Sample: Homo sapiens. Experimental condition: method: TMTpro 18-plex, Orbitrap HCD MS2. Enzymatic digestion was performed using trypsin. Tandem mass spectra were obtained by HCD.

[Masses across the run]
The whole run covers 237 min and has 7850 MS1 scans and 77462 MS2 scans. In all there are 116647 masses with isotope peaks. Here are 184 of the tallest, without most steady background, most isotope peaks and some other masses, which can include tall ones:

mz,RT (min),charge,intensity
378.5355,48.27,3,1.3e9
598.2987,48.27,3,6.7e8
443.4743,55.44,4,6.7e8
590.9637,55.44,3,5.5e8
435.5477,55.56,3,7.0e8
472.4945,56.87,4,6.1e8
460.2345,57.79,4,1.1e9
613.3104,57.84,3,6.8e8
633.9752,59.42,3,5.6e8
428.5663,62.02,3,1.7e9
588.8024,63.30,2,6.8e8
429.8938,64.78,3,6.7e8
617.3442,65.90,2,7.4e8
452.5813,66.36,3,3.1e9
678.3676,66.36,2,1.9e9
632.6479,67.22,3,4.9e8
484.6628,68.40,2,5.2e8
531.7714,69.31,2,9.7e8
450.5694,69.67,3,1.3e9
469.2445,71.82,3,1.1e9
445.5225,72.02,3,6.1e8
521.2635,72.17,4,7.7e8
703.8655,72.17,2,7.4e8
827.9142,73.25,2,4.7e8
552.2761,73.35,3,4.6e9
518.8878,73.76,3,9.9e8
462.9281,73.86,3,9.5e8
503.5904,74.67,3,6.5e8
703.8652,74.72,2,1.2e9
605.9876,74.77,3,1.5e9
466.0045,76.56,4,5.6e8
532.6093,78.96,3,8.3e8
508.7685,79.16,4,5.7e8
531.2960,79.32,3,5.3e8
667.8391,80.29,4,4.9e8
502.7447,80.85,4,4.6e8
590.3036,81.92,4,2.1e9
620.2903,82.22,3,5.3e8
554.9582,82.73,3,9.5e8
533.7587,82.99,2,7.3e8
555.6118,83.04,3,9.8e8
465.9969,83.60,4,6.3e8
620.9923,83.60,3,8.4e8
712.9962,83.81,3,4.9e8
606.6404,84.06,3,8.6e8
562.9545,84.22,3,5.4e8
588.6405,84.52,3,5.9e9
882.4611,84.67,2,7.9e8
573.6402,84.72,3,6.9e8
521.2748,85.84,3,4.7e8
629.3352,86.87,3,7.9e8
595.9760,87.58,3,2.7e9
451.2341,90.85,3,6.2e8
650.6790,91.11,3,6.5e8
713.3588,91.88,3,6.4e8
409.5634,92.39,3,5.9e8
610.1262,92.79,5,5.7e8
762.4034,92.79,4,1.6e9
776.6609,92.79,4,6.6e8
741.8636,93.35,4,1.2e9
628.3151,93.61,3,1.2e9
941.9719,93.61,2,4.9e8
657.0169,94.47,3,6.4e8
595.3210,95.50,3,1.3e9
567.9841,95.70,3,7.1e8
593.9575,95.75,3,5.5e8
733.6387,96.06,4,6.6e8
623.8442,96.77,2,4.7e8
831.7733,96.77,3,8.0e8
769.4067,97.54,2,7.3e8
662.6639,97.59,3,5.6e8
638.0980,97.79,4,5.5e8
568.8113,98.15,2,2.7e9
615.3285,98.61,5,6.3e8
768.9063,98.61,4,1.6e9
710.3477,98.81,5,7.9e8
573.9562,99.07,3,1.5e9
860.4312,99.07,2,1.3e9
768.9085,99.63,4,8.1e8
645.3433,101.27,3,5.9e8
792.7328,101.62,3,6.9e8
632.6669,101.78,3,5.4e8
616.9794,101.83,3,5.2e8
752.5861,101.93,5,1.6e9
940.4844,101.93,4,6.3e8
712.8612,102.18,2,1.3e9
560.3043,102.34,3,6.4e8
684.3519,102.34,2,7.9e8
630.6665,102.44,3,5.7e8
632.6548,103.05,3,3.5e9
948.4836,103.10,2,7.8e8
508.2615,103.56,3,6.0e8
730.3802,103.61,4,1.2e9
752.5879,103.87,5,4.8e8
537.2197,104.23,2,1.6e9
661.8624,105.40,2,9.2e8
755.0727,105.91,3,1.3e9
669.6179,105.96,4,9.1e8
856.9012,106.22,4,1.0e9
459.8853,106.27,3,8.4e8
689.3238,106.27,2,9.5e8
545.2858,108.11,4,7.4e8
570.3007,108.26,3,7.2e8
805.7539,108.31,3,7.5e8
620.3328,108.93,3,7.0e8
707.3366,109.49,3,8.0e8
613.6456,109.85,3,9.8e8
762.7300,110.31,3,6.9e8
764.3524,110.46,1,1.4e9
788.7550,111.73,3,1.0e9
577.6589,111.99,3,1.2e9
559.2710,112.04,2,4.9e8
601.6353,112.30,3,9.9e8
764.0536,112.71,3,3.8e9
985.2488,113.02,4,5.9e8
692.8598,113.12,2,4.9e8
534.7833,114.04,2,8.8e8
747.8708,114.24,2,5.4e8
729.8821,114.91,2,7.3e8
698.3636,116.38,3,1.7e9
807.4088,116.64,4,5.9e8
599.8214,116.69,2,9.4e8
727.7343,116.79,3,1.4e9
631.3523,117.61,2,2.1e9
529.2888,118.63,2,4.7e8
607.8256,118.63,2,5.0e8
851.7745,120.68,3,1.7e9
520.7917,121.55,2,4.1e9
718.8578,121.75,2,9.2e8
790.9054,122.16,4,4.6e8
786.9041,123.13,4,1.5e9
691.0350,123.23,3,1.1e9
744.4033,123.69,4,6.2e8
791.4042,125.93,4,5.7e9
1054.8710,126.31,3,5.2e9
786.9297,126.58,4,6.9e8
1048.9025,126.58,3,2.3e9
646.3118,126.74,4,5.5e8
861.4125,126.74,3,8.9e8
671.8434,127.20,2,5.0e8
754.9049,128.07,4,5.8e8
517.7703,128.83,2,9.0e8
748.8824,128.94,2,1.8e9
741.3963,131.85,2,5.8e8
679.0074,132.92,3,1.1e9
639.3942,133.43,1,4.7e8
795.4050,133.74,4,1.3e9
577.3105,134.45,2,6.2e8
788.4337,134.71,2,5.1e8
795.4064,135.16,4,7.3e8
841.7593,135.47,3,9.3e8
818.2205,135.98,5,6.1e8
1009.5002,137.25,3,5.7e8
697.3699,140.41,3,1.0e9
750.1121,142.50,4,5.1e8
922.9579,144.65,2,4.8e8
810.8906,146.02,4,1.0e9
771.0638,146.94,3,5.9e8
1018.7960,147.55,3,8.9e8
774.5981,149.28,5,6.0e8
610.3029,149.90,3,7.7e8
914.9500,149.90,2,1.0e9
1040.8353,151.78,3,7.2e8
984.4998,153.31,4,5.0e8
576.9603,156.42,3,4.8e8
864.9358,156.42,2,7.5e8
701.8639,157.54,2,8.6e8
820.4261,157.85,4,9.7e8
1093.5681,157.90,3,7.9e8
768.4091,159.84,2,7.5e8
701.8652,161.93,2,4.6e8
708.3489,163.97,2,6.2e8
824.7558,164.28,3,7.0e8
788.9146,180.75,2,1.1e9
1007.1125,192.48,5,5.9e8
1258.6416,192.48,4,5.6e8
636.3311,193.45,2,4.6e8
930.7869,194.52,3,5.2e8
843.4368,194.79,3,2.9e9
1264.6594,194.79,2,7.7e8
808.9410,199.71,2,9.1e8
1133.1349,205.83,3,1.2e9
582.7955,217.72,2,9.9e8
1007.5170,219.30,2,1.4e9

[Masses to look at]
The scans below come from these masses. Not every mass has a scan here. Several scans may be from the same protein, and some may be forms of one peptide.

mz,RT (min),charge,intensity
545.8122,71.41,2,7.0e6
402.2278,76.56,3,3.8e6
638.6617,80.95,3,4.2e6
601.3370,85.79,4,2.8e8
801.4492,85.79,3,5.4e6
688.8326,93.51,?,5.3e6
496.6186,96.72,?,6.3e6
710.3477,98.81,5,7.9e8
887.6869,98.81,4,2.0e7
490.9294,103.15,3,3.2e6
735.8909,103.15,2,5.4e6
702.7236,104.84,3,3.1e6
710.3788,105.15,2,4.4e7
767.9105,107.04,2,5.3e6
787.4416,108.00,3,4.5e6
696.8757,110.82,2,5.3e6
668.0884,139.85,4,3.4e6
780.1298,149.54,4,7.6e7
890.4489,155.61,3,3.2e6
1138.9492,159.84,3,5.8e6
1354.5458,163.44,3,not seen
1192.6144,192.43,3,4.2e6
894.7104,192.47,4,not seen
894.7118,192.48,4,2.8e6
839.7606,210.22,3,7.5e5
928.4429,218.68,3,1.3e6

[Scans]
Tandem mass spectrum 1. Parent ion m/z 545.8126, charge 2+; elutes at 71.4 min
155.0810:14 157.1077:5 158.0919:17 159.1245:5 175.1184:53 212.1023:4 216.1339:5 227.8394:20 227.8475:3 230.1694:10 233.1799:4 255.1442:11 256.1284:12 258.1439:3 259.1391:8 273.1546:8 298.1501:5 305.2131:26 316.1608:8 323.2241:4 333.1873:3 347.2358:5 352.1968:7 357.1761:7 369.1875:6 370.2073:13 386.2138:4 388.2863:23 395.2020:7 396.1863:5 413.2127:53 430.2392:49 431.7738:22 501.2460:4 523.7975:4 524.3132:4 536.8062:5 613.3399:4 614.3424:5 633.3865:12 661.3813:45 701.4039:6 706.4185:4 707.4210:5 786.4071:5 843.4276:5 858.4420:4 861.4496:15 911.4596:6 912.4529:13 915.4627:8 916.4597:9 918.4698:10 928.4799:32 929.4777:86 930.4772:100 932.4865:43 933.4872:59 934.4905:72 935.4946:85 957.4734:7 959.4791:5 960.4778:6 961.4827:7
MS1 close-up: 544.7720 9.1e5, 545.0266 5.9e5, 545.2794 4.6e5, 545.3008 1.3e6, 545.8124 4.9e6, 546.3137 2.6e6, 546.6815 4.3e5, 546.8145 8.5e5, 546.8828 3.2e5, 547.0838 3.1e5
Fragment ions:
mz,ion
175.1184,y1
333.1873,y3
430.2392,y4
431.7738,y5++
661.3813,b3
157.1077,y1-H2O
158.0919,y1-NH3
259.1391,y2-NH3
316.1608,y3-NH3
413.2127,y4-NH3
633.3865,a3
536.8062,precursor-H2O++
256.1284,internal-PGT
305.2131,tag ion
First choice: (+42.01)-GEK(+304.21)PGTR
Confidence: strong, 95%
Competing matches: none close
From: Beta-arrestin-2 (ARRB2, P32121)

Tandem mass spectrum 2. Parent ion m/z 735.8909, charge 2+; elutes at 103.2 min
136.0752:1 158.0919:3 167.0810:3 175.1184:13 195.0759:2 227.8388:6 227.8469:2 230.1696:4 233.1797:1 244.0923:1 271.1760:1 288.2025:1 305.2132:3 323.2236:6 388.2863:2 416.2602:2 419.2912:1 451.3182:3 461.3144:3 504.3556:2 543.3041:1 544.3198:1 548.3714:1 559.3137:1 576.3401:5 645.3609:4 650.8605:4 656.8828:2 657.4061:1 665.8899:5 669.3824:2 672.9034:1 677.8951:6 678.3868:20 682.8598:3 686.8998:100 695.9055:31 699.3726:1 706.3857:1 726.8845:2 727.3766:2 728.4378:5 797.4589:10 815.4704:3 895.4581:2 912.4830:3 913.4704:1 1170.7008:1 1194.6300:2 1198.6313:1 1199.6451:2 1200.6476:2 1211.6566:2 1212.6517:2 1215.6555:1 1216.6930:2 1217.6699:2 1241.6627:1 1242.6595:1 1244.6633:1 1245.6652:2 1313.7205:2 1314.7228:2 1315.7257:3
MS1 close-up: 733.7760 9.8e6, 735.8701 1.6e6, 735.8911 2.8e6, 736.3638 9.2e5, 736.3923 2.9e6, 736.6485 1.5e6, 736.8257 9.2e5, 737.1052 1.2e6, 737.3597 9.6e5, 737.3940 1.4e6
Fragment ions:
mz,ion
175.1184,y1
288.2025,y2
416.2602,y3
544.3198,y4
657.4061,y5
728.4378,y6
461.3144,b1
576.3401,b2
158.0919,y1-NH3
271.1760,y2-NH3
797.4589,y7-H3PO4
912.4830,y8-H3PO4
559.3137,b2-NH3
645.3609,b3-H3PO4
543.3041,b7-H3PO4++
686.8998,precursor-H3PO4++
726.8845,precursor-H2O++
727.3766,precursor-NH3++
305.2132,tag ion
First choice: (+304.21)-RDS(+79.97)ALQQLR
Confidence: very strong, 99%
Competing matches: none close
From: Centrosomal protein of 85 kDa (CEP85, Q6P2H3)

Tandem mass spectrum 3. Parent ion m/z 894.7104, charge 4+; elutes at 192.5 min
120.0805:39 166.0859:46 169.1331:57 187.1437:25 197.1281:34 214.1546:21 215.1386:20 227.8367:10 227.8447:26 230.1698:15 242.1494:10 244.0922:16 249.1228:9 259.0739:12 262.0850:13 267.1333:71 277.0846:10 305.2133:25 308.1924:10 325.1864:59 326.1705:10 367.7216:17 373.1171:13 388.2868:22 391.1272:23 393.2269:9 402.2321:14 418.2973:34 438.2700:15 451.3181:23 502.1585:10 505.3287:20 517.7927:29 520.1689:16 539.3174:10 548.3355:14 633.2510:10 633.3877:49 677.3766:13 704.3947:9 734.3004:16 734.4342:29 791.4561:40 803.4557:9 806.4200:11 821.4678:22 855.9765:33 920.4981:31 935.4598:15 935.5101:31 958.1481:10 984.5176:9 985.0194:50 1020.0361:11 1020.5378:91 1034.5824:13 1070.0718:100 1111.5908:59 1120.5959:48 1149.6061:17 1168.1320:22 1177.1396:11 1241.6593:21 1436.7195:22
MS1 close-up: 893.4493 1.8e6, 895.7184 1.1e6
Fragment ions:
mz,ion
166.0859,y1
267.1333,y2
704.3947,y6
418.2973,b1
505.3287,b2
633.3877,b3
734.4342,b4
821.4678,b5
935.5101,b6
1034.5824,b7
1149.6061,b8
791.4561,b9++
855.9765,b10++
920.4981,b11++
985.0194,b12++
1020.5378,b13++
1070.0718,b14++
1120.5959,b15++
1177.1396,b16++
1241.6593,b17++
1436.7195,b20++
249.1228,y2-H2O
803.4557,b5-H2O
1111.5908,b15-H2O++
1168.1320,b16-H2O++
169.1331,internal-PV-CO
187.1437,internal-TI-CO
197.1281,internal-PV
214.1546,internal-QL-CO
215.1386,internal-TI
242.1494,internal-QL
244.0922,internal-NE
259.0739,internal-EM(+15.99)-H2O
262.0850,internal-M(+15.99)N
277.0846,internal-EM(+15.99)
325.1864,internal-PVQ
326.1705,internal-EPV
373.1171,internal-EM(+15.99)N-H2O
391.1272,internal-EM(+15.99)N
438.2700,internal-PVQL
520.1689,internal-EM(+15.99)NE
539.3174,internal-PVQLT
548.3355,internal-DK(+304.21)
677.3766,internal-DK(+304.21)E
806.4200,internal-DK(+304.21)EE
120.0805,immonium F
305.2133,tag ion
First choice: (+304.21)-LSQTSNVDK(+304.21)EEEAVTIEM(+15.99)NEPVQLTF
Confidence: very strong, 99%
Competing matches: none close
From: Proliferating cell nuclear antigen (PCNA, P12004)

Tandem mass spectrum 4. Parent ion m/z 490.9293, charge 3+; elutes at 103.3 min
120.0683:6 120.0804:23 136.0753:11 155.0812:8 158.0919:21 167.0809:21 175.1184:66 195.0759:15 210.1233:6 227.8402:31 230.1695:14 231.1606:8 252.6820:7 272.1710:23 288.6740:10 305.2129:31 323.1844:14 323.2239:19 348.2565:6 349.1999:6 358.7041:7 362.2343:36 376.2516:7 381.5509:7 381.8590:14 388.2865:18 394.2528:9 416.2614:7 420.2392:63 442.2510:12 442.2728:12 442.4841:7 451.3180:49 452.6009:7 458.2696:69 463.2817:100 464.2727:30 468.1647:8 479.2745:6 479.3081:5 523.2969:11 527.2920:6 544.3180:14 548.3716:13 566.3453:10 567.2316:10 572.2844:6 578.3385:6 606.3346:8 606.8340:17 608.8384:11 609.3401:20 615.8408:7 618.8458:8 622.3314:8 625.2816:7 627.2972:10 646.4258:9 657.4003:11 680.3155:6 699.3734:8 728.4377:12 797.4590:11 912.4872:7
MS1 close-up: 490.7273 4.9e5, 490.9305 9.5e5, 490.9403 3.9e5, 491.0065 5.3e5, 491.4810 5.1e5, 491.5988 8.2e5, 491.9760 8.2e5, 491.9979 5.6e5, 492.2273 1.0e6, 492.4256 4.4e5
The same neutral mass as scan 2, at another charge and at about the same time. Recurring here: that scan's y1, y3, y4, y5 and y6.
Fragment ions:
mz,ion
175.1184,y1
416.2614,y3
544.3180,y4
657.4003,y5
728.4377,y6
231.1606,b1++
288.6740,b2++
158.0919,y1-NH3
527.2920,y4-NH3
797.4590,y7-H3PO4
912.4872,y8-H3PO4
323.1844,b3-H3PO4++
358.7041,b4-H3PO4++
479.2745,b6-H3PO4++
458.2696,precursor-H3PO4+++
305.2129,tag ion
First choice: (+304.21)-RDS(+79.97)ALQQLR
Confidence: very strong, 99%
Competing matches: none close
From: Centrosomal protein of 85 kDa (CEP85, Q6P2H3)

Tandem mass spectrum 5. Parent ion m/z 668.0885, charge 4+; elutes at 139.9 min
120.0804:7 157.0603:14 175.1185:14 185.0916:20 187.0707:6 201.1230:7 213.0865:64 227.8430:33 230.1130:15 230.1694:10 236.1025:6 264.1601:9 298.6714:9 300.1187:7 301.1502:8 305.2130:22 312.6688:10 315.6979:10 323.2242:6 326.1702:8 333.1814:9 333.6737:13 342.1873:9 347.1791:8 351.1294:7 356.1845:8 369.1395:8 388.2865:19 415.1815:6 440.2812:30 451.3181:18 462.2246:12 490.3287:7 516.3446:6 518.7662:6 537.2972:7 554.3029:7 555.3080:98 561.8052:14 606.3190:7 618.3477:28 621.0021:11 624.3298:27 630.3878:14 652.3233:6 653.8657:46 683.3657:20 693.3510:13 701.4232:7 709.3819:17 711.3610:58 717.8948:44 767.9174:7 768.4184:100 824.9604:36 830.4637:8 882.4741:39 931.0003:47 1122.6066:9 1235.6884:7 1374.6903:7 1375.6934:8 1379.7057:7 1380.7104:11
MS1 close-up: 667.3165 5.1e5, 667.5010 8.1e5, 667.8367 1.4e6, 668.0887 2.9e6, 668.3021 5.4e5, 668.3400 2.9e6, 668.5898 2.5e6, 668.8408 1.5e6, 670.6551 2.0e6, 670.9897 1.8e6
Fragment ions:
mz,ion
175.1185,y1
1122.6066,y6
561.8052,y6++
1235.6884,y7
618.3477,y7++
653.8657,y8++
717.8948,y9++
768.4184,y10++
824.9604,y11++
882.4741,y12++
931.0003,y13++
621.0021,y13+++
555.3080,b2
709.3819,y9-NH3++
537.2972,b2-H2O
624.3298,b3-H3PO4
711.3610,b4-H3PO4
185.0916,internal-SP
213.0865,internal-PD
230.1130,internal-TQ
300.1187,internal-SPD
301.1502,internal-TQA
326.1702,internal-PDI
305.2130,tag ion
First choice: (+304.21)-SYS(+79.97)SPDITQAIQEEEK(+304.21)R
Confidence: weak, 60%
Competing matches: (+304.21)-SYSS(+79.97)PDITQAIQEEEK(+304.21)R, very weak, 35%; (+304.21)-S(+79.97)YSSPDITQAIQEEEK(+304.21)R, very weak, 5%
From: Ubiquitin carboxyl-terminal hydrolase 8 (USP8, P40818)

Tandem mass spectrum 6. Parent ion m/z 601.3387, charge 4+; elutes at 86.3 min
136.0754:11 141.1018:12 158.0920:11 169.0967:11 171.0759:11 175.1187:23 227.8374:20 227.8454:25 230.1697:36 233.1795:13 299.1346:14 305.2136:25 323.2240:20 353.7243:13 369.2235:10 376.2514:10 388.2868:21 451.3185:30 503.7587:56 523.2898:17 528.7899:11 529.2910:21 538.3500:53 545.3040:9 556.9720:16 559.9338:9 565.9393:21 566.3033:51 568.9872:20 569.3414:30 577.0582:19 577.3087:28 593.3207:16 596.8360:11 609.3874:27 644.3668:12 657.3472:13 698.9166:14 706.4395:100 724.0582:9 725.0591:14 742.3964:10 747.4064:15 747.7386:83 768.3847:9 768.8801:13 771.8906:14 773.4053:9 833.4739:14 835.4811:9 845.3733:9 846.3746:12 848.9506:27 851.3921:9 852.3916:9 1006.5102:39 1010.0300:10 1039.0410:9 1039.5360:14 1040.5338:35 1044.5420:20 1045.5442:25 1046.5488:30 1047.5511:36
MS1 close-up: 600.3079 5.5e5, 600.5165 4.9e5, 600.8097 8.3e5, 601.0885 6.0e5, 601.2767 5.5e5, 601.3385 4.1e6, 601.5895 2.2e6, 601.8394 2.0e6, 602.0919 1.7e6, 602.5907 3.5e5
Fragment ions:
mz,ion
451.3185,y1
538.3500,y2
609.3874,y3
706.4395,y4
353.7243,y4++
835.4811,y5
698.9166,y7++
376.2514,b1
1006.5102,b6
503.7587,b6++
523.2898,b8+++
848.9506,b9++
566.3033,b9+++
644.3668,b3-NH3
773.4053,b4-NH3
596.8360,precursor-H2O++++
305.2136,tag ion
First choice: (+304.21)-AREETDK(+304.21)EEPASK(+304.21)
Confidence: very strong, 99%
Competing matches: none close
From: Lupus La protein (SSB, P05455)

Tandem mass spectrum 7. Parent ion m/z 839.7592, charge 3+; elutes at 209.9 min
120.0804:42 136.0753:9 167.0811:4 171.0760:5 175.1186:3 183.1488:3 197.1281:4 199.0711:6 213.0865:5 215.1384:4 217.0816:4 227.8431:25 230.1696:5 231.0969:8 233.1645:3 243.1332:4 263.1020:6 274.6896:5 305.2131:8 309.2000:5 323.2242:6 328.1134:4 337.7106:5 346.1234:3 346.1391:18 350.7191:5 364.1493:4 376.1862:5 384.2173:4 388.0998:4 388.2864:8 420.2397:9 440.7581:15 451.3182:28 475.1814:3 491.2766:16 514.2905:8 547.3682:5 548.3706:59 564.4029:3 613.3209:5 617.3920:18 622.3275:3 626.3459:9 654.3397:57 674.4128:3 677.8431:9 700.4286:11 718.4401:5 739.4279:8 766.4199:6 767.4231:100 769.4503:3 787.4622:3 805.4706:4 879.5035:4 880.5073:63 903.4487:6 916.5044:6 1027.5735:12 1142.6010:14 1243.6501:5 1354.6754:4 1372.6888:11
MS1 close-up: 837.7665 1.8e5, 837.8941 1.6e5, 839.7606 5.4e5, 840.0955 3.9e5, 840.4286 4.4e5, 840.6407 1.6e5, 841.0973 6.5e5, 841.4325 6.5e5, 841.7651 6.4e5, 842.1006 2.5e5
Fragment ions:
mz,ion
451.3182,y1
548.3706,y2
274.6896,y2++
903.4487,y5
420.2397,b1
491.2766,b2
654.3397,b3
767.4231,b4
880.5073,b5
1027.5735,b6
1142.6010,b7
1243.6501,b8
1372.6888,b9
617.3920,y3-H3PO4
309.2000,y3-H3PO4++
718.4401,y4-H3PO4
805.4706,y5-H3PO4
1354.6754,b9-H2O
626.3459,a3
739.4279,a4
199.0711,internal-DT-H2O
213.0865,internal-TE-H2O
215.1384,internal-EI-CO
217.0816,internal-DT
231.0969,internal-TE
243.1332,internal-EI
263.1020,internal-FD
328.1134,internal-DTE-H2O
346.1234,internal-DTE
346.1391,internal-FDT-H2O
364.1493,internal-FDT
376.1862,internal-IFD
120.0804,immonium F
136.0753,immonium Y
305.2131,tag ion
First choice: (+304.21)-DAYIIFDTEIESTS(+79.97)PK(+304.21)
Confidence: very strong, 99%
Competing matches: none close
From: Exocyst complex component 6B (EXOC6B, Q9Y2D4)

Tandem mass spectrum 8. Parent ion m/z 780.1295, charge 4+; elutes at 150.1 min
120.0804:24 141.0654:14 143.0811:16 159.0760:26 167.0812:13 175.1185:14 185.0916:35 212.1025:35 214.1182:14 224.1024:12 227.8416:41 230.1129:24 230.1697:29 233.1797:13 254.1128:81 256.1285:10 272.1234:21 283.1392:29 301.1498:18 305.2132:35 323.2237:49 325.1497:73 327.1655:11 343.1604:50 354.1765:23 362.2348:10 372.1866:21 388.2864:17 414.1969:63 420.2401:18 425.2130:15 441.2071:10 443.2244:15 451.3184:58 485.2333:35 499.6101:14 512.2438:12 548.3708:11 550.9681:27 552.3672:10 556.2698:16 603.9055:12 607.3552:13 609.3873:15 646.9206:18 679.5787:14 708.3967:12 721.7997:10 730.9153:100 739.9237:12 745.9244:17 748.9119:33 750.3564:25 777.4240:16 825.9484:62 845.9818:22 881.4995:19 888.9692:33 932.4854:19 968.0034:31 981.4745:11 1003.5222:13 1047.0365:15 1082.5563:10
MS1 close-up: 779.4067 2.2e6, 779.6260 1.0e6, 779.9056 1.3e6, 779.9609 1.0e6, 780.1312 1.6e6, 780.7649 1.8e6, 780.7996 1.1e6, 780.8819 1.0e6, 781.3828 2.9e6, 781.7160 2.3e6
Fragment ions: -
First choice: unassigned

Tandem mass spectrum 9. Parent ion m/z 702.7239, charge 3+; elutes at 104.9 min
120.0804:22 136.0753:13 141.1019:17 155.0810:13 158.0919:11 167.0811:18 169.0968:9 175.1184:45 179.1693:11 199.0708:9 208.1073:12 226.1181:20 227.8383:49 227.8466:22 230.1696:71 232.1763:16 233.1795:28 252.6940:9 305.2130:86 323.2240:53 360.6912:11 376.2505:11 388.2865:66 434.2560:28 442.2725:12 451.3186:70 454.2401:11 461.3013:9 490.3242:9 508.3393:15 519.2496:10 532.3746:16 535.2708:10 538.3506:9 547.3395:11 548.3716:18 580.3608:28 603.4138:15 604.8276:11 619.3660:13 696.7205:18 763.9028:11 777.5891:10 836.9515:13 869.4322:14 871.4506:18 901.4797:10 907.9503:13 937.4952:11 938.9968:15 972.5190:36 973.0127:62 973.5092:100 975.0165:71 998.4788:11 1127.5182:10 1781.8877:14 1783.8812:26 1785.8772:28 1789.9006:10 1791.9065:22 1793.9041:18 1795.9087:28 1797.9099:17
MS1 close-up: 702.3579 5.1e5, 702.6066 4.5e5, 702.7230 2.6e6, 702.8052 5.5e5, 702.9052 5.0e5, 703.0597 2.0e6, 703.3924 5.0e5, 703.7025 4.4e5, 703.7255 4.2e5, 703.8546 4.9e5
Fragment ions:
mz,ion
451.3186,y1
580.3608,y2
869.4322,y4
998.4788,y5
1127.5182,y6
836.9515,y8++
434.2560,b1
547.3395,b2
490.3242,b3++
619.3660,b5++
763.9028,b7++
696.7205,precursor-H2O+++
305.2130,tag ion
First choice: (+304.21)-ELK(+304.21)EEC(+57.02)EEK(+304.21)
Confidence: very strong, 99%
Competing matches: none close
From: Rho-associated protein kinase 2 (ROCK2, O75116)

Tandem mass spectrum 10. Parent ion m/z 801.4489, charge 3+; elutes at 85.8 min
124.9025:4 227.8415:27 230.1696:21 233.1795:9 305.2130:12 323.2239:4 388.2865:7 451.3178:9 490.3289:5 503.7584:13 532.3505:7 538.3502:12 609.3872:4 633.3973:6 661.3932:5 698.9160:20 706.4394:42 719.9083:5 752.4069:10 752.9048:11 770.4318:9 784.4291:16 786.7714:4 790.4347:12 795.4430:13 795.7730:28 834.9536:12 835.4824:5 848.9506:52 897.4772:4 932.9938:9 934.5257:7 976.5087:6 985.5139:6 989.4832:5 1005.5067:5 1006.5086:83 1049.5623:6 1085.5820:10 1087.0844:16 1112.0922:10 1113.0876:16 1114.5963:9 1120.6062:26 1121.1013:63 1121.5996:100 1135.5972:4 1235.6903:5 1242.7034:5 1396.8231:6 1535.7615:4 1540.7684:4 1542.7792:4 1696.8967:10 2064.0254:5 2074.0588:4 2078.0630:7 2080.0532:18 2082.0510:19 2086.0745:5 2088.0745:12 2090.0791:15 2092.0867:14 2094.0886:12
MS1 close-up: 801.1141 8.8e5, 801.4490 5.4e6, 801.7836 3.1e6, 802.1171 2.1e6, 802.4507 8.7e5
Same neutral mass as scan 6, in a different charge state and at about the same time. Shared peaks include that scan's b6++, b9++, y1, y2, y3, y4, y5 and y7++.
Fragment ions:
mz,ion
451.3178,y1
538.3502,y2
609.3872,y3
706.4394,y4
835.4824,y5
1396.8231,y7
698.9160,y7++
532.3505,b2
661.3932,b3
790.4347,b4
1006.5086,b6
503.7584,b6++
719.9083,b7++
784.4291,b8++
1696.8967,b9
848.9506,b9++
897.4772,b10++
932.9938,b11++
976.5087,b12++
989.4832,b6-NH3
633.3973,a3
795.4430,precursor-H2O+++
795.7730,precursor-NH3+++
305.2130,tag ion
First choice: (+304.21)-AREETDK(+304.21)EEPASK(+304.21)
Confidence: very strong, 99%
Competing matches: none close
From: Lupus La protein (SSB, P05455)

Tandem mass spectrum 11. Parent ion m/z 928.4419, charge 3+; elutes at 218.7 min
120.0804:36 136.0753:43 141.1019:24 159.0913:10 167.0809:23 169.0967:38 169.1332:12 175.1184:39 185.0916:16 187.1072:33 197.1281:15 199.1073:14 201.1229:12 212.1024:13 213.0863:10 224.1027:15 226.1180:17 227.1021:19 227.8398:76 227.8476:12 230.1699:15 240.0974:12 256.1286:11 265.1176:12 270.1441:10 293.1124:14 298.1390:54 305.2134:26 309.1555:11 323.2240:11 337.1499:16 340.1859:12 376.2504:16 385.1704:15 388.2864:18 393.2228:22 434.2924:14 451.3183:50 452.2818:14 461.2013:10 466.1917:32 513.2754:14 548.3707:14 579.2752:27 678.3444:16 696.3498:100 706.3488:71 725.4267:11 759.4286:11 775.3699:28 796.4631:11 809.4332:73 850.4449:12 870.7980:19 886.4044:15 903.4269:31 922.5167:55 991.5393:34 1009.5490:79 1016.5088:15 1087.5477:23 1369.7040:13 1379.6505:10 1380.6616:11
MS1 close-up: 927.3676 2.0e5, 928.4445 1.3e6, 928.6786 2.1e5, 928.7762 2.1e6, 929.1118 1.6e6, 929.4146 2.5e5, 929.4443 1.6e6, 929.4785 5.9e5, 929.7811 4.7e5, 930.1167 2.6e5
Fragment ions:
mz,ion
175.1184,y1
393.2228,y3
706.3488,y6
452.2818,b1
696.3498,b3
809.4332,b4
922.5167,b5
1009.5490,b6
775.3699,y7-H3PO4
903.4269,y8-H3PO4
1016.5088,y9-H3PO4
1087.5477,y10-H3PO4
1379.6505,y12-H3PO4
678.3444,b3-H2O
991.5393,b6-H2O
141.1019,internal-PA-CO
167.0809,internal-SP-H2O
169.0967,internal-PA
185.0916,internal-SP
201.1229,internal-LS
256.1286,internal-SPA
265.1176,internal-EY-CO
293.1124,internal-EY
298.1390,internal-PAE
385.1704,internal-SPAE
461.2013,internal-PAEY
120.0804,immonium F
136.0753,immonium Y
305.2134,tag ion
1380.6616,y12-H3PO4 isotope
First choice: (+304.21)-FEDLLSPAEYEALQS(+79.97)PSEAFR
Confidence: strong, 95%
Competing matches: none close
From: DNA-directed RNA polymerase I subunit RPA49 (POLR1E, Q9GZS1)

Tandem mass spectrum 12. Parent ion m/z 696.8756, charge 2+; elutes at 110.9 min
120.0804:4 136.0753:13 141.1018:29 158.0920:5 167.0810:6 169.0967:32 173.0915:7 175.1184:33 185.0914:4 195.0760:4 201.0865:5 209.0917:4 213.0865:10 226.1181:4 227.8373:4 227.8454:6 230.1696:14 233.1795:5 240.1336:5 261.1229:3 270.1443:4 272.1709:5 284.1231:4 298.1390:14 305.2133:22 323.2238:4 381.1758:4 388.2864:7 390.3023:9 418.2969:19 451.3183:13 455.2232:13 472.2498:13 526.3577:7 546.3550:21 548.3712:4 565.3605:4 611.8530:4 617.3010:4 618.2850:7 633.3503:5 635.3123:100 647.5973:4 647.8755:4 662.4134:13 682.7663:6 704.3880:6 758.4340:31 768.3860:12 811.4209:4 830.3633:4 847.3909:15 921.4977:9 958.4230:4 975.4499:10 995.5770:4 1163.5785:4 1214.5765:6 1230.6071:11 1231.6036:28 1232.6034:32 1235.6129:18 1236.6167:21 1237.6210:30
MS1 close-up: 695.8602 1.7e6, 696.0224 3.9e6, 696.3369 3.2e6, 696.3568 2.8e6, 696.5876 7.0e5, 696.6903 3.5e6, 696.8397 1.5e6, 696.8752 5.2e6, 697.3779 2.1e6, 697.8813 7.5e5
Fragment ions:
mz,ion
175.1184,y1
472.2498,y4
635.3123,y5
847.3909,y7
975.4499,y8
418.2969,b1
546.3550,b2
758.4340,b4
921.4977,b5
158.0920,y1-NH3
455.2232,y4-NH3
617.3010,y5-H2O
618.2850,y5-NH3
830.3633,y7-NH3
958.4230,y8-NH3
390.3023,a1
141.1018,internal-PA-CO
169.0967,internal-PA
173.0915,internal-AE-CO
185.0914,internal-PD-CO
201.0865,internal-AE
213.0865,internal-PD
226.1181,internal-QP
261.1229,internal-YP
298.1390,internal-PAE
136.0753,immonium Y
305.2133,tag ion
First choice: (+304.21)-IQPDYPAER
Confidence: very strong, 99%
Competing matches: none close
From: Histone deacetylase complex subunit SAP130 (SAP130, Q9H0E3)

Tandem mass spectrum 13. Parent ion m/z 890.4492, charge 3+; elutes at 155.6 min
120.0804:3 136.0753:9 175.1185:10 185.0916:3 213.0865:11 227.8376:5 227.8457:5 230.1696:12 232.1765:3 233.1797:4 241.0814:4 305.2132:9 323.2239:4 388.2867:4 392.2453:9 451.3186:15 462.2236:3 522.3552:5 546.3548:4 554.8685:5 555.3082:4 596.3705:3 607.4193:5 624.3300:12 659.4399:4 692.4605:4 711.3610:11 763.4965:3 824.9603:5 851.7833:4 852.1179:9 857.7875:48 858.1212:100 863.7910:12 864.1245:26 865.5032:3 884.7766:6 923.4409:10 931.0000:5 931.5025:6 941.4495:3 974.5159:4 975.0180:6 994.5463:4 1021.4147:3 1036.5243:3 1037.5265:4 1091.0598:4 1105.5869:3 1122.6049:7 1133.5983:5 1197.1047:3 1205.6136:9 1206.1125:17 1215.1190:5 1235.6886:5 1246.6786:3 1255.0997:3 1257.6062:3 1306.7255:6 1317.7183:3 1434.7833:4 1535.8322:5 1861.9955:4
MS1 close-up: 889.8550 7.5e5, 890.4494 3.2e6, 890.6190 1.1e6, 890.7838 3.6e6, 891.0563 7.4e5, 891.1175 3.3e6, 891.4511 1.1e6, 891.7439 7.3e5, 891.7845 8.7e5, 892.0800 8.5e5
Fragment ions:
mz,ion
175.1185,y1
607.4193,y2
865.5032,y4
994.5463,y5
1122.6049,y6
1235.6886,y7
1306.7255,y8
1434.7833,y9
1535.8322,y10
824.9603,y11++
931.0000,y13++
974.5159,y14++
392.2453,b1
555.3082,b2
1021.4147,b6
1105.5869,y6-NH3
624.3300,b3-H3PO4
711.3610,b4-H3PO4
923.4409,b6-H3PO4
1036.5243,b7-H3PO4
857.7875,precursor-H3PO4+++
884.7766,precursor-NH3+++
136.0753,immonium Y
305.2132,tag ion
858.1212,precursor-H3PO4+++ isotope
931.5025,y13++ isotope
975.0180,y14++ isotope
First choice: (+304.21)-SYS(+79.97)SPDITQAIQEEEK(+304.21)R
Confidence: moderate, 80%
Competing matches: (+304.21)-SYSS(+79.97)PDITQAIQEEEK(+304.21)R, very weak, 15%
From: Ubiquitin carboxyl-terminal hydrolase 8 (USP8, P40818)

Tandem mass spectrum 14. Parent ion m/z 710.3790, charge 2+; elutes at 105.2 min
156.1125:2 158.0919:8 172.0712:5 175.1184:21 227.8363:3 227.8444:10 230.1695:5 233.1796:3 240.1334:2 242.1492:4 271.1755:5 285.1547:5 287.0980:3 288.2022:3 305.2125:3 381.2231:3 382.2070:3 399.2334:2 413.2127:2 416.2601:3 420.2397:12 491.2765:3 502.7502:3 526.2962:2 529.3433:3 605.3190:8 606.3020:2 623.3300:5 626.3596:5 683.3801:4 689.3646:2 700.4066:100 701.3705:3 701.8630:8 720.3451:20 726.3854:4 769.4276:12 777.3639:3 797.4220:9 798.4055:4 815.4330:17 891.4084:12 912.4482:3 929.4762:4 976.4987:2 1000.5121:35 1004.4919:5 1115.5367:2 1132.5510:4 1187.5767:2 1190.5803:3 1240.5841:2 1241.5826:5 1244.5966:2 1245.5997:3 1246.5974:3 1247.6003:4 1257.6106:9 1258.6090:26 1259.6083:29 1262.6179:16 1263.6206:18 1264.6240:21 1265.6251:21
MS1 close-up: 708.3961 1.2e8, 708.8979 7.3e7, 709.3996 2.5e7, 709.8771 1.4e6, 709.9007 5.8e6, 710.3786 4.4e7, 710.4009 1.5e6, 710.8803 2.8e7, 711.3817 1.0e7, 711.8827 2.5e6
Fragment ions:
mz,ion
175.1184,y1
288.2022,y2
416.2601,y3
529.3433,y4
700.4066,y6
815.4330,y7
929.4762,y8
1000.5121,y9
420.2397,b1
491.2765,b2
605.3190,b3
720.3451,b4
777.3639,b5
891.4084,b6
1004.4919,b7
1132.5510,b8
158.0919,y1-NH3
271.1755,y2-NH3
399.2334,y3-NH3
626.3596,y5-NH3
683.3801,y6-NH3
798.4055,y7-NH3
912.4482,y8-NH3
976.4987,a7
701.3705,precursor-H2O++
701.8630,precursor-NH3++
172.0712,internal-GN
242.1492,internal-LQ
285.1547,internal-GNL
287.0980,internal-NN(+0.98)G
413.2127,internal-GNLQ
305.2125,tag ion
First choice: (+304.21)-DANN(+0.98)GNLQLR
Confidence: very strong, 99%
Competing matches: none close
From: Lupus La protein (SSB, P05455)

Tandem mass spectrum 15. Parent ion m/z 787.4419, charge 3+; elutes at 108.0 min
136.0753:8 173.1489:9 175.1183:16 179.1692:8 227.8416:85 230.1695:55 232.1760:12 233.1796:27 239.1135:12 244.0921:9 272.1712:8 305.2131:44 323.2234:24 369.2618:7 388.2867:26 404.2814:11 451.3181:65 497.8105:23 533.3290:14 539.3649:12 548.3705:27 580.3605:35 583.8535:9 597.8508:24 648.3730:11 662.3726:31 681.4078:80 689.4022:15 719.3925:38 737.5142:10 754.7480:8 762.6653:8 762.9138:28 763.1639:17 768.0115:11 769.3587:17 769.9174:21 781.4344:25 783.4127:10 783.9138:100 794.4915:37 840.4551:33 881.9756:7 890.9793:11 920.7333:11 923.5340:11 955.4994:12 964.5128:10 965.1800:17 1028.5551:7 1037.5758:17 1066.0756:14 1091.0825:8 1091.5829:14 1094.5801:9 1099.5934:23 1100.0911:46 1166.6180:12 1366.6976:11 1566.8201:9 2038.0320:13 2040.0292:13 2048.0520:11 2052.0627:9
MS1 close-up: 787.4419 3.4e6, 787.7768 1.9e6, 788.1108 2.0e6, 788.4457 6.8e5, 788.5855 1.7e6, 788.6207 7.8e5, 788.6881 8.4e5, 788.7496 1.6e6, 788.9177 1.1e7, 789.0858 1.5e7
Fragment ions:
mz,ion
451.3181,y1
580.3605,y2
681.4078,y3
794.4915,y4
923.5340,y5
1037.5758,y6
1166.6180,y7
1366.6976,y9
737.5142,b1
369.2618,b1++
497.8105,b3++
533.3290,b4++
597.8508,b5++
662.3726,b6++
719.3925,b7++
1566.8201,b8
783.9138,b8++
840.4551,b9++
890.9793,b10++
955.4994,b11++
881.9756,b10-H2O++
781.4344,precursor-H2O+++
244.0921,internal-EN
305.2131,tag ion
First choice: (+304.21)-K(+304.21)QEAEENEITEK(+304.21)
Confidence: very strong, 99%
Competing matches: none close
From: Ubiquitin carboxyl-terminal hydrolase 8 (USP8, P40818)

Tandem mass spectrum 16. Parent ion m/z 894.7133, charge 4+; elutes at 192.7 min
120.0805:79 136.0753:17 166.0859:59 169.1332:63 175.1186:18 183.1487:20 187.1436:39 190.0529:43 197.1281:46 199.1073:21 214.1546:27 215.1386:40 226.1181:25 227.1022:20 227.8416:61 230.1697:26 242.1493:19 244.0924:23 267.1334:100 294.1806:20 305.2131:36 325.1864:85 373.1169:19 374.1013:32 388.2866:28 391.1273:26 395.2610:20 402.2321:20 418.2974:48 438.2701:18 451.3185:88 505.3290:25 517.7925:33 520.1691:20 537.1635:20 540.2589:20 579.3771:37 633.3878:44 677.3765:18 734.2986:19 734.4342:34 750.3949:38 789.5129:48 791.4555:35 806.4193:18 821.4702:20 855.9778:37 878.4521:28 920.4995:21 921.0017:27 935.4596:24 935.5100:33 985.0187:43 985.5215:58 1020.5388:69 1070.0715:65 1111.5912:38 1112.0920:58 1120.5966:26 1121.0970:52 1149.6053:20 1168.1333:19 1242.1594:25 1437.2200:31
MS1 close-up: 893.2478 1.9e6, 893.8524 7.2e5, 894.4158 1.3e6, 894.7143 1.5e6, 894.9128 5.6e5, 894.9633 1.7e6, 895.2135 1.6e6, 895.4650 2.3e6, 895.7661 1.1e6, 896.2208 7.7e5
Same precursor as scan 3 and at about the same time. Recurring here: scan 3's b10++, b11++, b12++, b13++, b14++, b15++, y1 and y2.
Fragment ions:
mz,ion
166.0859,y1
267.1334,y2
418.2974,b1
505.3290,b2
633.3878,b3
734.4342,b4
821.4702,b5
935.5100,b6
1149.6053,b8
791.4555,b9++
855.9778,b10++
920.4995,b11++
985.0187,b12++
1020.5388,b13++
1070.0715,b14++
1120.5966,b15++
1111.5912,b15-H2O++
1112.0920,b15-NH3++
1168.1333,b16-H2O++
325.1864,internal-PVQ
373.1169,internal-EM(+15.99)N-H2O
391.1273,internal-EM(+15.99)N
438.2701,internal-PVQL
520.1691,internal-EM(+15.99)NE
677.3765,internal-DK(+304.21)E
806.4193,internal-DK(+304.21)EE
120.0805,immonium F
305.2131,tag ion
921.0017,b11++ isotope
985.5215,b12++ isotope
1121.0970,b15++ isotope
First choice: (+304.21)-LSQTSNVDK(+304.21)EEEAVTIEM(+15.99)NEPVQLTF
Confidence: very strong, 99%
Competing matches: none close
From: Proliferating cell nuclear antigen (PCNA, P12004)

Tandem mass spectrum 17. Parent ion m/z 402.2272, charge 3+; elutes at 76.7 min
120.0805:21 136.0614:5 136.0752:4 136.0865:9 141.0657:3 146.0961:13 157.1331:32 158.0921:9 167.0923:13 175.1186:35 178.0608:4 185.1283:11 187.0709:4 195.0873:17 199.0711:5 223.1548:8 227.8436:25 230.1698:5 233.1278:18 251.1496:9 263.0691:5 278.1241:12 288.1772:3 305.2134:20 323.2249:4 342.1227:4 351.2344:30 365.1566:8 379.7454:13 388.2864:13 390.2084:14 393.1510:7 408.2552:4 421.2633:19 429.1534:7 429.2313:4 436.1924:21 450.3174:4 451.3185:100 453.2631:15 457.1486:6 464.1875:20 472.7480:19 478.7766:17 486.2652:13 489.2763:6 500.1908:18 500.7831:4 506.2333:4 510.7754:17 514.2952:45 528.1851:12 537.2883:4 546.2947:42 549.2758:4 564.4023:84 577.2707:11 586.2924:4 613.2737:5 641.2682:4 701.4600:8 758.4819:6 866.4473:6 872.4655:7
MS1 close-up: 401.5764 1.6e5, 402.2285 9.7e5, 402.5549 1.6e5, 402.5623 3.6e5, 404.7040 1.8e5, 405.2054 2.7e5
Fragment ions:
mz,ion
451.3185,y1
564.4023,y2
701.4600,y3
351.2344,y3++
758.4819,y4
379.7454,y4++
453.2631,y5++
510.7754,y6++
546.2947,y7++
185.1283,b2
641.2682,b6
421.2633,y5-CH4SO++
478.7766,y6-CH4SO++
514.2952,y7-CH4SO++
537.2883,y7-H2O++
577.2707,b6-CH4SO
157.1331,a2
613.2737,a6
342.1227,internal-M(+15.99)GH
457.1486,internal-DM(+15.99)GH
305.2134,tag ion
First choice: IADM(+15.99)GHLK(+304.21)
Confidence: very strong, 99%
Competing matches: none close
From: Proliferating cell nuclear antigen (PCNA, P12004)

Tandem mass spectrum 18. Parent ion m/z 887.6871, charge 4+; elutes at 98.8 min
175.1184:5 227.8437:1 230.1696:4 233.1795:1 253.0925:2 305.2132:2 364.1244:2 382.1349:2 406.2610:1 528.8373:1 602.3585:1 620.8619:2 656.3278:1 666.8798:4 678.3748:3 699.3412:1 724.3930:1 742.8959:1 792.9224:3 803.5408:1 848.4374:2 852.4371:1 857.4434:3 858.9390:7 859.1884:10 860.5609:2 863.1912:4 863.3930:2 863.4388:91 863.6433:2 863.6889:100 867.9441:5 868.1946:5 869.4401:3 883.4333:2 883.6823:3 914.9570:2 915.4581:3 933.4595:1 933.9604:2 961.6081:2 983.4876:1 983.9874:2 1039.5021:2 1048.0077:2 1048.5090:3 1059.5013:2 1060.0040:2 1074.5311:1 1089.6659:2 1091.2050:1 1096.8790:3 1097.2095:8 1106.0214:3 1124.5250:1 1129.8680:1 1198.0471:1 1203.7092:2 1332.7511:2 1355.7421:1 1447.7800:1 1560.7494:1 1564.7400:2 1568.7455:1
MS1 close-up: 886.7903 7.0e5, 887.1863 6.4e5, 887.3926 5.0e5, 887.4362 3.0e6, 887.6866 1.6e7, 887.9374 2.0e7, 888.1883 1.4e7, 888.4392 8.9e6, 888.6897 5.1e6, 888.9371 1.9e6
Fragment ions:
mz,ion
175.1184,y1
803.5408,y4
860.5609,y5
961.6081,y6
1089.6659,y8
1203.7092,y9
602.3585,y9++
1332.7511,y10
666.8798,y10++
1447.7800,y11
724.3930,y11++
792.9224,y12++
857.4434,y13++
914.9570,y14++
983.4876,y15++
1048.0077,y16++
406.2610,b1
528.8373,b4++
848.4374,y13-H2O++
1039.5021,y16-NH3++
620.8619,b6-H3PO4++
1355.7421,b7-H3PO4
678.3748,b7-H3PO4++
1564.7400,b8-H2O
742.8959,b8-H3PO4++
933.4595,b11-H3PO4++
1059.5013,b13-H3PO4++
863.1912,precursor-H3PO4++++
883.4333,precursor-NH3++++
305.2132,tag ion
883.6823,precursor-NH3++++ isotope
915.4581,y14++ isotope
933.9604,b11-H3PO4++ isotope
983.9874,y15++ isotope
1048.5090,y16++ isotope
1060.0040,b13-H3PO4++ isotope
First choice: (+304.21)-TK(+304.21)FAS(+79.97)DDEHDEHDENGATGPVK(+304.21)R
Confidence: very strong, 98%
Competing matches: none close
From: Lupus La protein (SSB, P05455)

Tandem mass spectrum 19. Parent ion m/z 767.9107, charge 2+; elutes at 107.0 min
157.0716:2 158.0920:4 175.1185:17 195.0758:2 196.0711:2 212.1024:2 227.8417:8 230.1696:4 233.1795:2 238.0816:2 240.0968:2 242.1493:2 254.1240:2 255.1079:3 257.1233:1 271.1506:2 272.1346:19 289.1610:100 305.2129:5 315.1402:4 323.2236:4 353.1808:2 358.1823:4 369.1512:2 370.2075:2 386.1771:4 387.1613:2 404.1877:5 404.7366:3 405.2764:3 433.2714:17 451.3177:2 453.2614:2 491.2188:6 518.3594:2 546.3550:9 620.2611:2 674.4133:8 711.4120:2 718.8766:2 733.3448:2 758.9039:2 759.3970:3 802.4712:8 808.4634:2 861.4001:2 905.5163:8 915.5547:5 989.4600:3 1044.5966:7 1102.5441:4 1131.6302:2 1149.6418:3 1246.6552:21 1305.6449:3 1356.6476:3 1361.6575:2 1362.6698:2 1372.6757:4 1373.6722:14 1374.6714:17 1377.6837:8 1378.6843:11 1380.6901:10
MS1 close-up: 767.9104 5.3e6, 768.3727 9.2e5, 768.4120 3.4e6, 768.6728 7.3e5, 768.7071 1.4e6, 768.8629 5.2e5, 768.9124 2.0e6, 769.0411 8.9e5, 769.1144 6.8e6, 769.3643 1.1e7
Fragment ions:
mz,ion
175.1185,y1
289.1610,y2
404.1877,y3
491.2188,y4
620.2611,y5
733.3448,y6
861.4001,y7
989.4600,y8
1102.5441,y9
433.2714,b1
546.3550,b2
674.4133,b3
802.4712,b4
915.5547,b5
1044.5966,b6
1131.6302,b7
1246.6552,b8
158.0920,y1-NH3
271.1506,y2-H2O
272.1346,y2-NH3
386.1771,y3-H2O
387.1613,y3-NH3
405.2764,a1
518.3594,a2
758.9039,precursor-H2O++
759.3970,precursor-NH3++
242.1493,internal-IQ
257.1233,internal-QQ
370.2075,internal-IQQ
305.2129,tag ion
First choice: (+304.21)-QIQQLESN(+0.98)NR
Confidence: very strong, 99%
Competing matches: none close
From: Rho-associated protein kinase 2 (ROCK2, O75116)

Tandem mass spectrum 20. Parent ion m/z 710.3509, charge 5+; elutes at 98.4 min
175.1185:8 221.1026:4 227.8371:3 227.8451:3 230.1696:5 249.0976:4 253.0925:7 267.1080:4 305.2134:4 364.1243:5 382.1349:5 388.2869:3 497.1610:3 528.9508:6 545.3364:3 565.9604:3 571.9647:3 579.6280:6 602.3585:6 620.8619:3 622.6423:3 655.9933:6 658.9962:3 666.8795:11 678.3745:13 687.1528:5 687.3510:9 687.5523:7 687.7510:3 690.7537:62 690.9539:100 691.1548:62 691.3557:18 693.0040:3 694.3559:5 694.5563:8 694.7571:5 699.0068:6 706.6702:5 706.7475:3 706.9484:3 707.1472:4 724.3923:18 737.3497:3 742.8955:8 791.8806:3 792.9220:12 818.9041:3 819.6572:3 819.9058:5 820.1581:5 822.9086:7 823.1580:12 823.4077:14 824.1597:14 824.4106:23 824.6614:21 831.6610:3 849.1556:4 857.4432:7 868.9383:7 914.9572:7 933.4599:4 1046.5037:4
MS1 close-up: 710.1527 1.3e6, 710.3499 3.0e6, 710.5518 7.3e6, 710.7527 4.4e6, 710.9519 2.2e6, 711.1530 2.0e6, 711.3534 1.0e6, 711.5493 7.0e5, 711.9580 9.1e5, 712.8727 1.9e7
Same neutral mass as scan 18, in a different charge state and at about the same time. Recurring here: scan 18's y1, y9++, y10++, y11++, y12++, y13++ and y14++.
Fragment ions:
mz,ion
175.1185,y1
545.3364,y8++
602.3585,y9++
666.8795,y10++
724.3923,y11++
792.9220,y12++
528.9508,y12+++
857.4432,y13++
571.9647,y13+++
914.9572,y14++
655.9933,y15+++
699.0068,y16+++
737.3497,y17+++
791.8806,b8++
620.8619,b6-H3PO4++
678.3745,b7-H3PO4++
742.8955,b8-H3PO4++
868.9383,b10-H3PO4++
933.4599,b11-H3PO4++
690.7537,precursor-H3PO4^5
706.7475,precursor-H2O^5
706.9484,precursor-NH3^5
364.1243,internal-DEH-H2O
382.1349,internal-DEH
497.1610,internal-DDEH
305.2134,tag ion
690.9539,precursor-H3PO4^5 isotope
691.1548,precursor-H3PO4^5 2nd isotope
691.3557,precursor-H3PO4^5 3rd isotope
707.1472,precursor-NH3^5 isotope
First choice: (+304.21)-TK(+304.21)FAS(+79.97)DDEHDEHDENGATGPVK(+304.21)R
Confidence: moderate, 65%
Competing matches: (+304.21)-T(+79.97)K(+304.21)FASDDEHDEHDENGATGPVK(+304.21)R, very weak, 30%
From: Lupus La protein (SSB, P05455)

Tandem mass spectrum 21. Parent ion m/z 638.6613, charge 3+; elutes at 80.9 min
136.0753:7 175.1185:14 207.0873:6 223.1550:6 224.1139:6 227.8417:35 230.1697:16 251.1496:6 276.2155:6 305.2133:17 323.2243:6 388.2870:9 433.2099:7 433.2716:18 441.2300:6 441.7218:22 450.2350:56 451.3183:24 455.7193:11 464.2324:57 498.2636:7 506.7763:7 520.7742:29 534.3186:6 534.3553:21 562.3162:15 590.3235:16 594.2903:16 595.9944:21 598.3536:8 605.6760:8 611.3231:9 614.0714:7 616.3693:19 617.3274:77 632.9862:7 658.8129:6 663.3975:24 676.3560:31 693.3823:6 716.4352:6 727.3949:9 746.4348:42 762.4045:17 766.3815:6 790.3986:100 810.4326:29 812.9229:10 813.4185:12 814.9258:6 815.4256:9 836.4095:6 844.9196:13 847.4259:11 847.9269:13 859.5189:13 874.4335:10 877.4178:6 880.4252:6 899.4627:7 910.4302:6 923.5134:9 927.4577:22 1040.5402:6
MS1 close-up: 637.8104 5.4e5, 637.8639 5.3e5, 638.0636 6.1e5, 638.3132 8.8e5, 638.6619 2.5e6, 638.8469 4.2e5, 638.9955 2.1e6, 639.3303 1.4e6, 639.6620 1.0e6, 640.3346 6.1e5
Fragment ions:
mz,ion
451.3183,y1
598.3536,y2
727.3949,y3
874.4335,y4
433.2716,b1
562.3162,b2
676.3560,b3
790.3986,b4
927.4577,b5
464.2324,b5++
1040.5402,b6
520.7742,b6++
594.2903,b7++
658.8129,b8++
534.3553,y2-CH4SO
663.3975,y3-CH4SO
810.4326,y4-CH4SO
923.5134,y5-CH4SO
910.4302,b5-NH3
455.7193,b5-NH3++
534.3186,a2
762.4045,a4
899.4627,a5
617.3274,precursor-CH4SO+++
632.9862,precursor-NH3+++
305.2133,tag ion
First choice: (+304.21)-QENNHLM(+15.99)EM(+15.99)K(+304.21)
Confidence: very strong, 99%
Competing matches: none close
From: Rho-associated protein kinase 2 (ROCK2, O75116)

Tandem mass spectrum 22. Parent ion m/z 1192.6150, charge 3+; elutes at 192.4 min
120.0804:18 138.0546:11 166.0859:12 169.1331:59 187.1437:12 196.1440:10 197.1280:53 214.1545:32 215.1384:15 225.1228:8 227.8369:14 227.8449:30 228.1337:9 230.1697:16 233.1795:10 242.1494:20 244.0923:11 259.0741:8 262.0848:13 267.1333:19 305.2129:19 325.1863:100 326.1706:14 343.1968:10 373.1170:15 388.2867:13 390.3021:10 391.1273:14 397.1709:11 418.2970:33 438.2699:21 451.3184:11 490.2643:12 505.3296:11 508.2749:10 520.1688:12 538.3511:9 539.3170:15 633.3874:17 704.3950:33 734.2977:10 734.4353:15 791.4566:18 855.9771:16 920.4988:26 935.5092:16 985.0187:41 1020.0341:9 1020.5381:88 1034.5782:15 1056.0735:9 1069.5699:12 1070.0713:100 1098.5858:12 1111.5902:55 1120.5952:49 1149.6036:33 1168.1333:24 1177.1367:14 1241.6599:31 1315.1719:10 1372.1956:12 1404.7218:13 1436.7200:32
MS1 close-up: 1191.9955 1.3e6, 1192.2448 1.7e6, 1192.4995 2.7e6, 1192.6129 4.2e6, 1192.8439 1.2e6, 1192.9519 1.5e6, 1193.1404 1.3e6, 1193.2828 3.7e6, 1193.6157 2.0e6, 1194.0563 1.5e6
The same neutral mass as scan 16, at another charge and at about the same time. Shared peaks include scan 16's b10++, b11++, b12++, b13++, b14++, b15++, y1 and y2.
Fragment ions:
mz,ion
166.0859,y1
267.1333,y2
508.2749,y4
704.3950,y6
418.2970,b1
505.3296,b2
633.3874,b3
734.4353,b4
935.5092,b6
1034.5782,b7
1149.6036,b8
791.4566,b9++
855.9771,b10++
920.4988,b11++
985.0187,b12++
1020.5381,b13++
1070.0713,b14++
1120.5952,b15++
1177.1367,b16++
1241.6599,b17++
1315.1719,b18++
1372.1956,b19++
1436.7200,b20++
490.2643,y4-H2O
1111.5902,b15-H2O++
1168.1333,b16-H2O++
390.3021,a1
169.1331,internal-PV-CO
187.1437,internal-TI-CO
197.1280,internal-PV
214.1545,internal-QL-CO
215.1384,internal-TI
228.1337,internal-VQ
242.1494,internal-QL
244.0923,internal-NE
262.0848,internal-M(+15.99)N
325.1863,internal-PVQ
326.1706,internal-EPV
343.1968,internal-QLT
373.1170,internal-EM(+15.99)N-H2O
391.1273,internal-EM(+15.99)N
438.2699,internal-PVQL
520.1688,internal-EM(+15.99)NE
539.3170,internal-PVQLT
120.0804,immonium F
305.2129,tag ion
First choice: (+304.21)-LSQTSNVDK(+304.21)EEEAVTIEM(+15.99)NEPVQLTF
Confidence: very strong, 99%
Competing matches: none close
From: Proliferating cell nuclear antigen (PCNA, P12004)

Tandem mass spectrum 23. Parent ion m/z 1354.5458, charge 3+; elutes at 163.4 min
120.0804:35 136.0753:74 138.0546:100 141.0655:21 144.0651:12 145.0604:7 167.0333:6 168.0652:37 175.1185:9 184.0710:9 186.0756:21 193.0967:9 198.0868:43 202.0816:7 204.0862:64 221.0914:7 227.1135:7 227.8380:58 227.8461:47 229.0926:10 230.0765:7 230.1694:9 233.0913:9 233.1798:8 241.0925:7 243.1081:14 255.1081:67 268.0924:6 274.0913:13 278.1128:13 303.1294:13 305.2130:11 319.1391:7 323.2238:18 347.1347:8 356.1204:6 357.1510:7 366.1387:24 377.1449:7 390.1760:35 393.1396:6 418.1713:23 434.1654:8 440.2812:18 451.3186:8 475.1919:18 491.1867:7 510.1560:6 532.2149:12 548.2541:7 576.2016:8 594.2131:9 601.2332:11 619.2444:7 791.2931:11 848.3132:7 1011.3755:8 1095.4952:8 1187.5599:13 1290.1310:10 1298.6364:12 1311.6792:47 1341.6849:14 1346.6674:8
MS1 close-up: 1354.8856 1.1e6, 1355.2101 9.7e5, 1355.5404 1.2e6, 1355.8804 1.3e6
Fragment ions: -
First choice: unidentified

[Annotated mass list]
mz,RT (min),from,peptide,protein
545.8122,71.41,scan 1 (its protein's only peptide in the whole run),(+42.01)-GEK(+304.21)PGTR,ARRB2 (rests on one peptide)
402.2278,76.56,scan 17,IADM(+15.99)GHLK(+304.21),PCNA
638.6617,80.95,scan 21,(+304.21)-QENNHLM(+15.99)EM(+15.99)K(+304.21),ROCK2
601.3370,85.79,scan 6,(+304.21)-AREETDK(+304.21)EEPASK(+304.21),SSB
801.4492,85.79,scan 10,(+304.21)-AREETDK(+304.21)EEPASK(+304.21),SSB
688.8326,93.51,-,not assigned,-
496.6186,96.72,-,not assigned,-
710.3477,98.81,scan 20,(+304.21)-TK(+304.21)FAS(+79.97)DDEHDEHDENGATGPVK(+304.21)R (site uncertain),SSB
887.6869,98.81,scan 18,(+304.21)-TK(+304.21)FAS(+79.97)DDEHDEHDENGATGPVK(+304.21)R,SSB
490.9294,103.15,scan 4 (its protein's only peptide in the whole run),(+304.21)-RDS(+79.97)ALQQLR,CEP85 (rests on one peptide)
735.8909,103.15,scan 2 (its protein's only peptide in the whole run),(+304.21)-RDS(+79.97)ALQQLR,CEP85 (rests on one peptide)
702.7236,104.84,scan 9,(+304.21)-ELK(+304.21)EEC(+57.02)EEK(+304.21),ROCK2
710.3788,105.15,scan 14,(+304.21)-DANN(+0.98)GNLQLR,SSB
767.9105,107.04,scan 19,(+304.21)-QIQQLESN(+0.98)NR,ROCK2
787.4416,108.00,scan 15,(+304.21)-K(+304.21)QEAEENEITEK(+304.21),USP8
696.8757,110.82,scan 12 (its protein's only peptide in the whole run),(+304.21)-IQPDYPAER,SAP130 (rests on one peptide)
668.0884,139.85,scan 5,(+304.21)-SYS(+79.97)SPDITQAIQEEEK(+304.21)R (site uncertain),USP8
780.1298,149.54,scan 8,not assigned,-
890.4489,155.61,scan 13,(+304.21)-SYS(+79.97)SPDITQAIQEEEK(+304.21)R (site uncertain),USP8
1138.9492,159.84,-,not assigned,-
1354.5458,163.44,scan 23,not assigned,-
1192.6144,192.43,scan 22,(+304.21)-LSQTSNVDK(+304.21)EEEAVTIEM(+15.99)NEPVQLTF,PCNA
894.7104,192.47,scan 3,(+304.21)-LSQTSNVDK(+304.21)EEEAVTIEM(+15.99)NEPVQLTF,PCNA
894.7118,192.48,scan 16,(+304.21)-LSQTSNVDK(+304.21)EEEAVTIEM(+15.99)NEPVQLTF,PCNA
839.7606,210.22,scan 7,(+304.21)-DAYIIFDTEIESTS(+79.97)PK(+304.21),EXOC6B
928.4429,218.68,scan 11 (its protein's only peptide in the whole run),(+304.21)-FEDLLSPAEYEALQS(+79.97)PSEAFR,POLR1E (rests on one peptide)

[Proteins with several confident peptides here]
- Scans 3, 16, 17 and 22: 2 peptides of Proliferating cell nuclear antigen (PCNA, P12004). These scans cover residues 182-207 and 241-248 of its 261 residues.
- Scans 5, 13 and 15: 2 peptides of Ubiquitin carboxyl-terminal hydrolase 8 (USP8, P40818). These scans cover residues 506-517 and 716-732 of its 1118 residues.
- Scans 6, 10, 14, 18 and 20: 3 peptides of Lupus La protein (SSB, P05455). These scans cover residues 288-297 and 362-397 of its 408 residues.
- Scans 9, 19 and 21: 3 peptides of Rho-associated protein kinase 2 (ROCK2, O75116). These scans cover residues 591-600, 829-838 and 882-890 of its 1388 residues.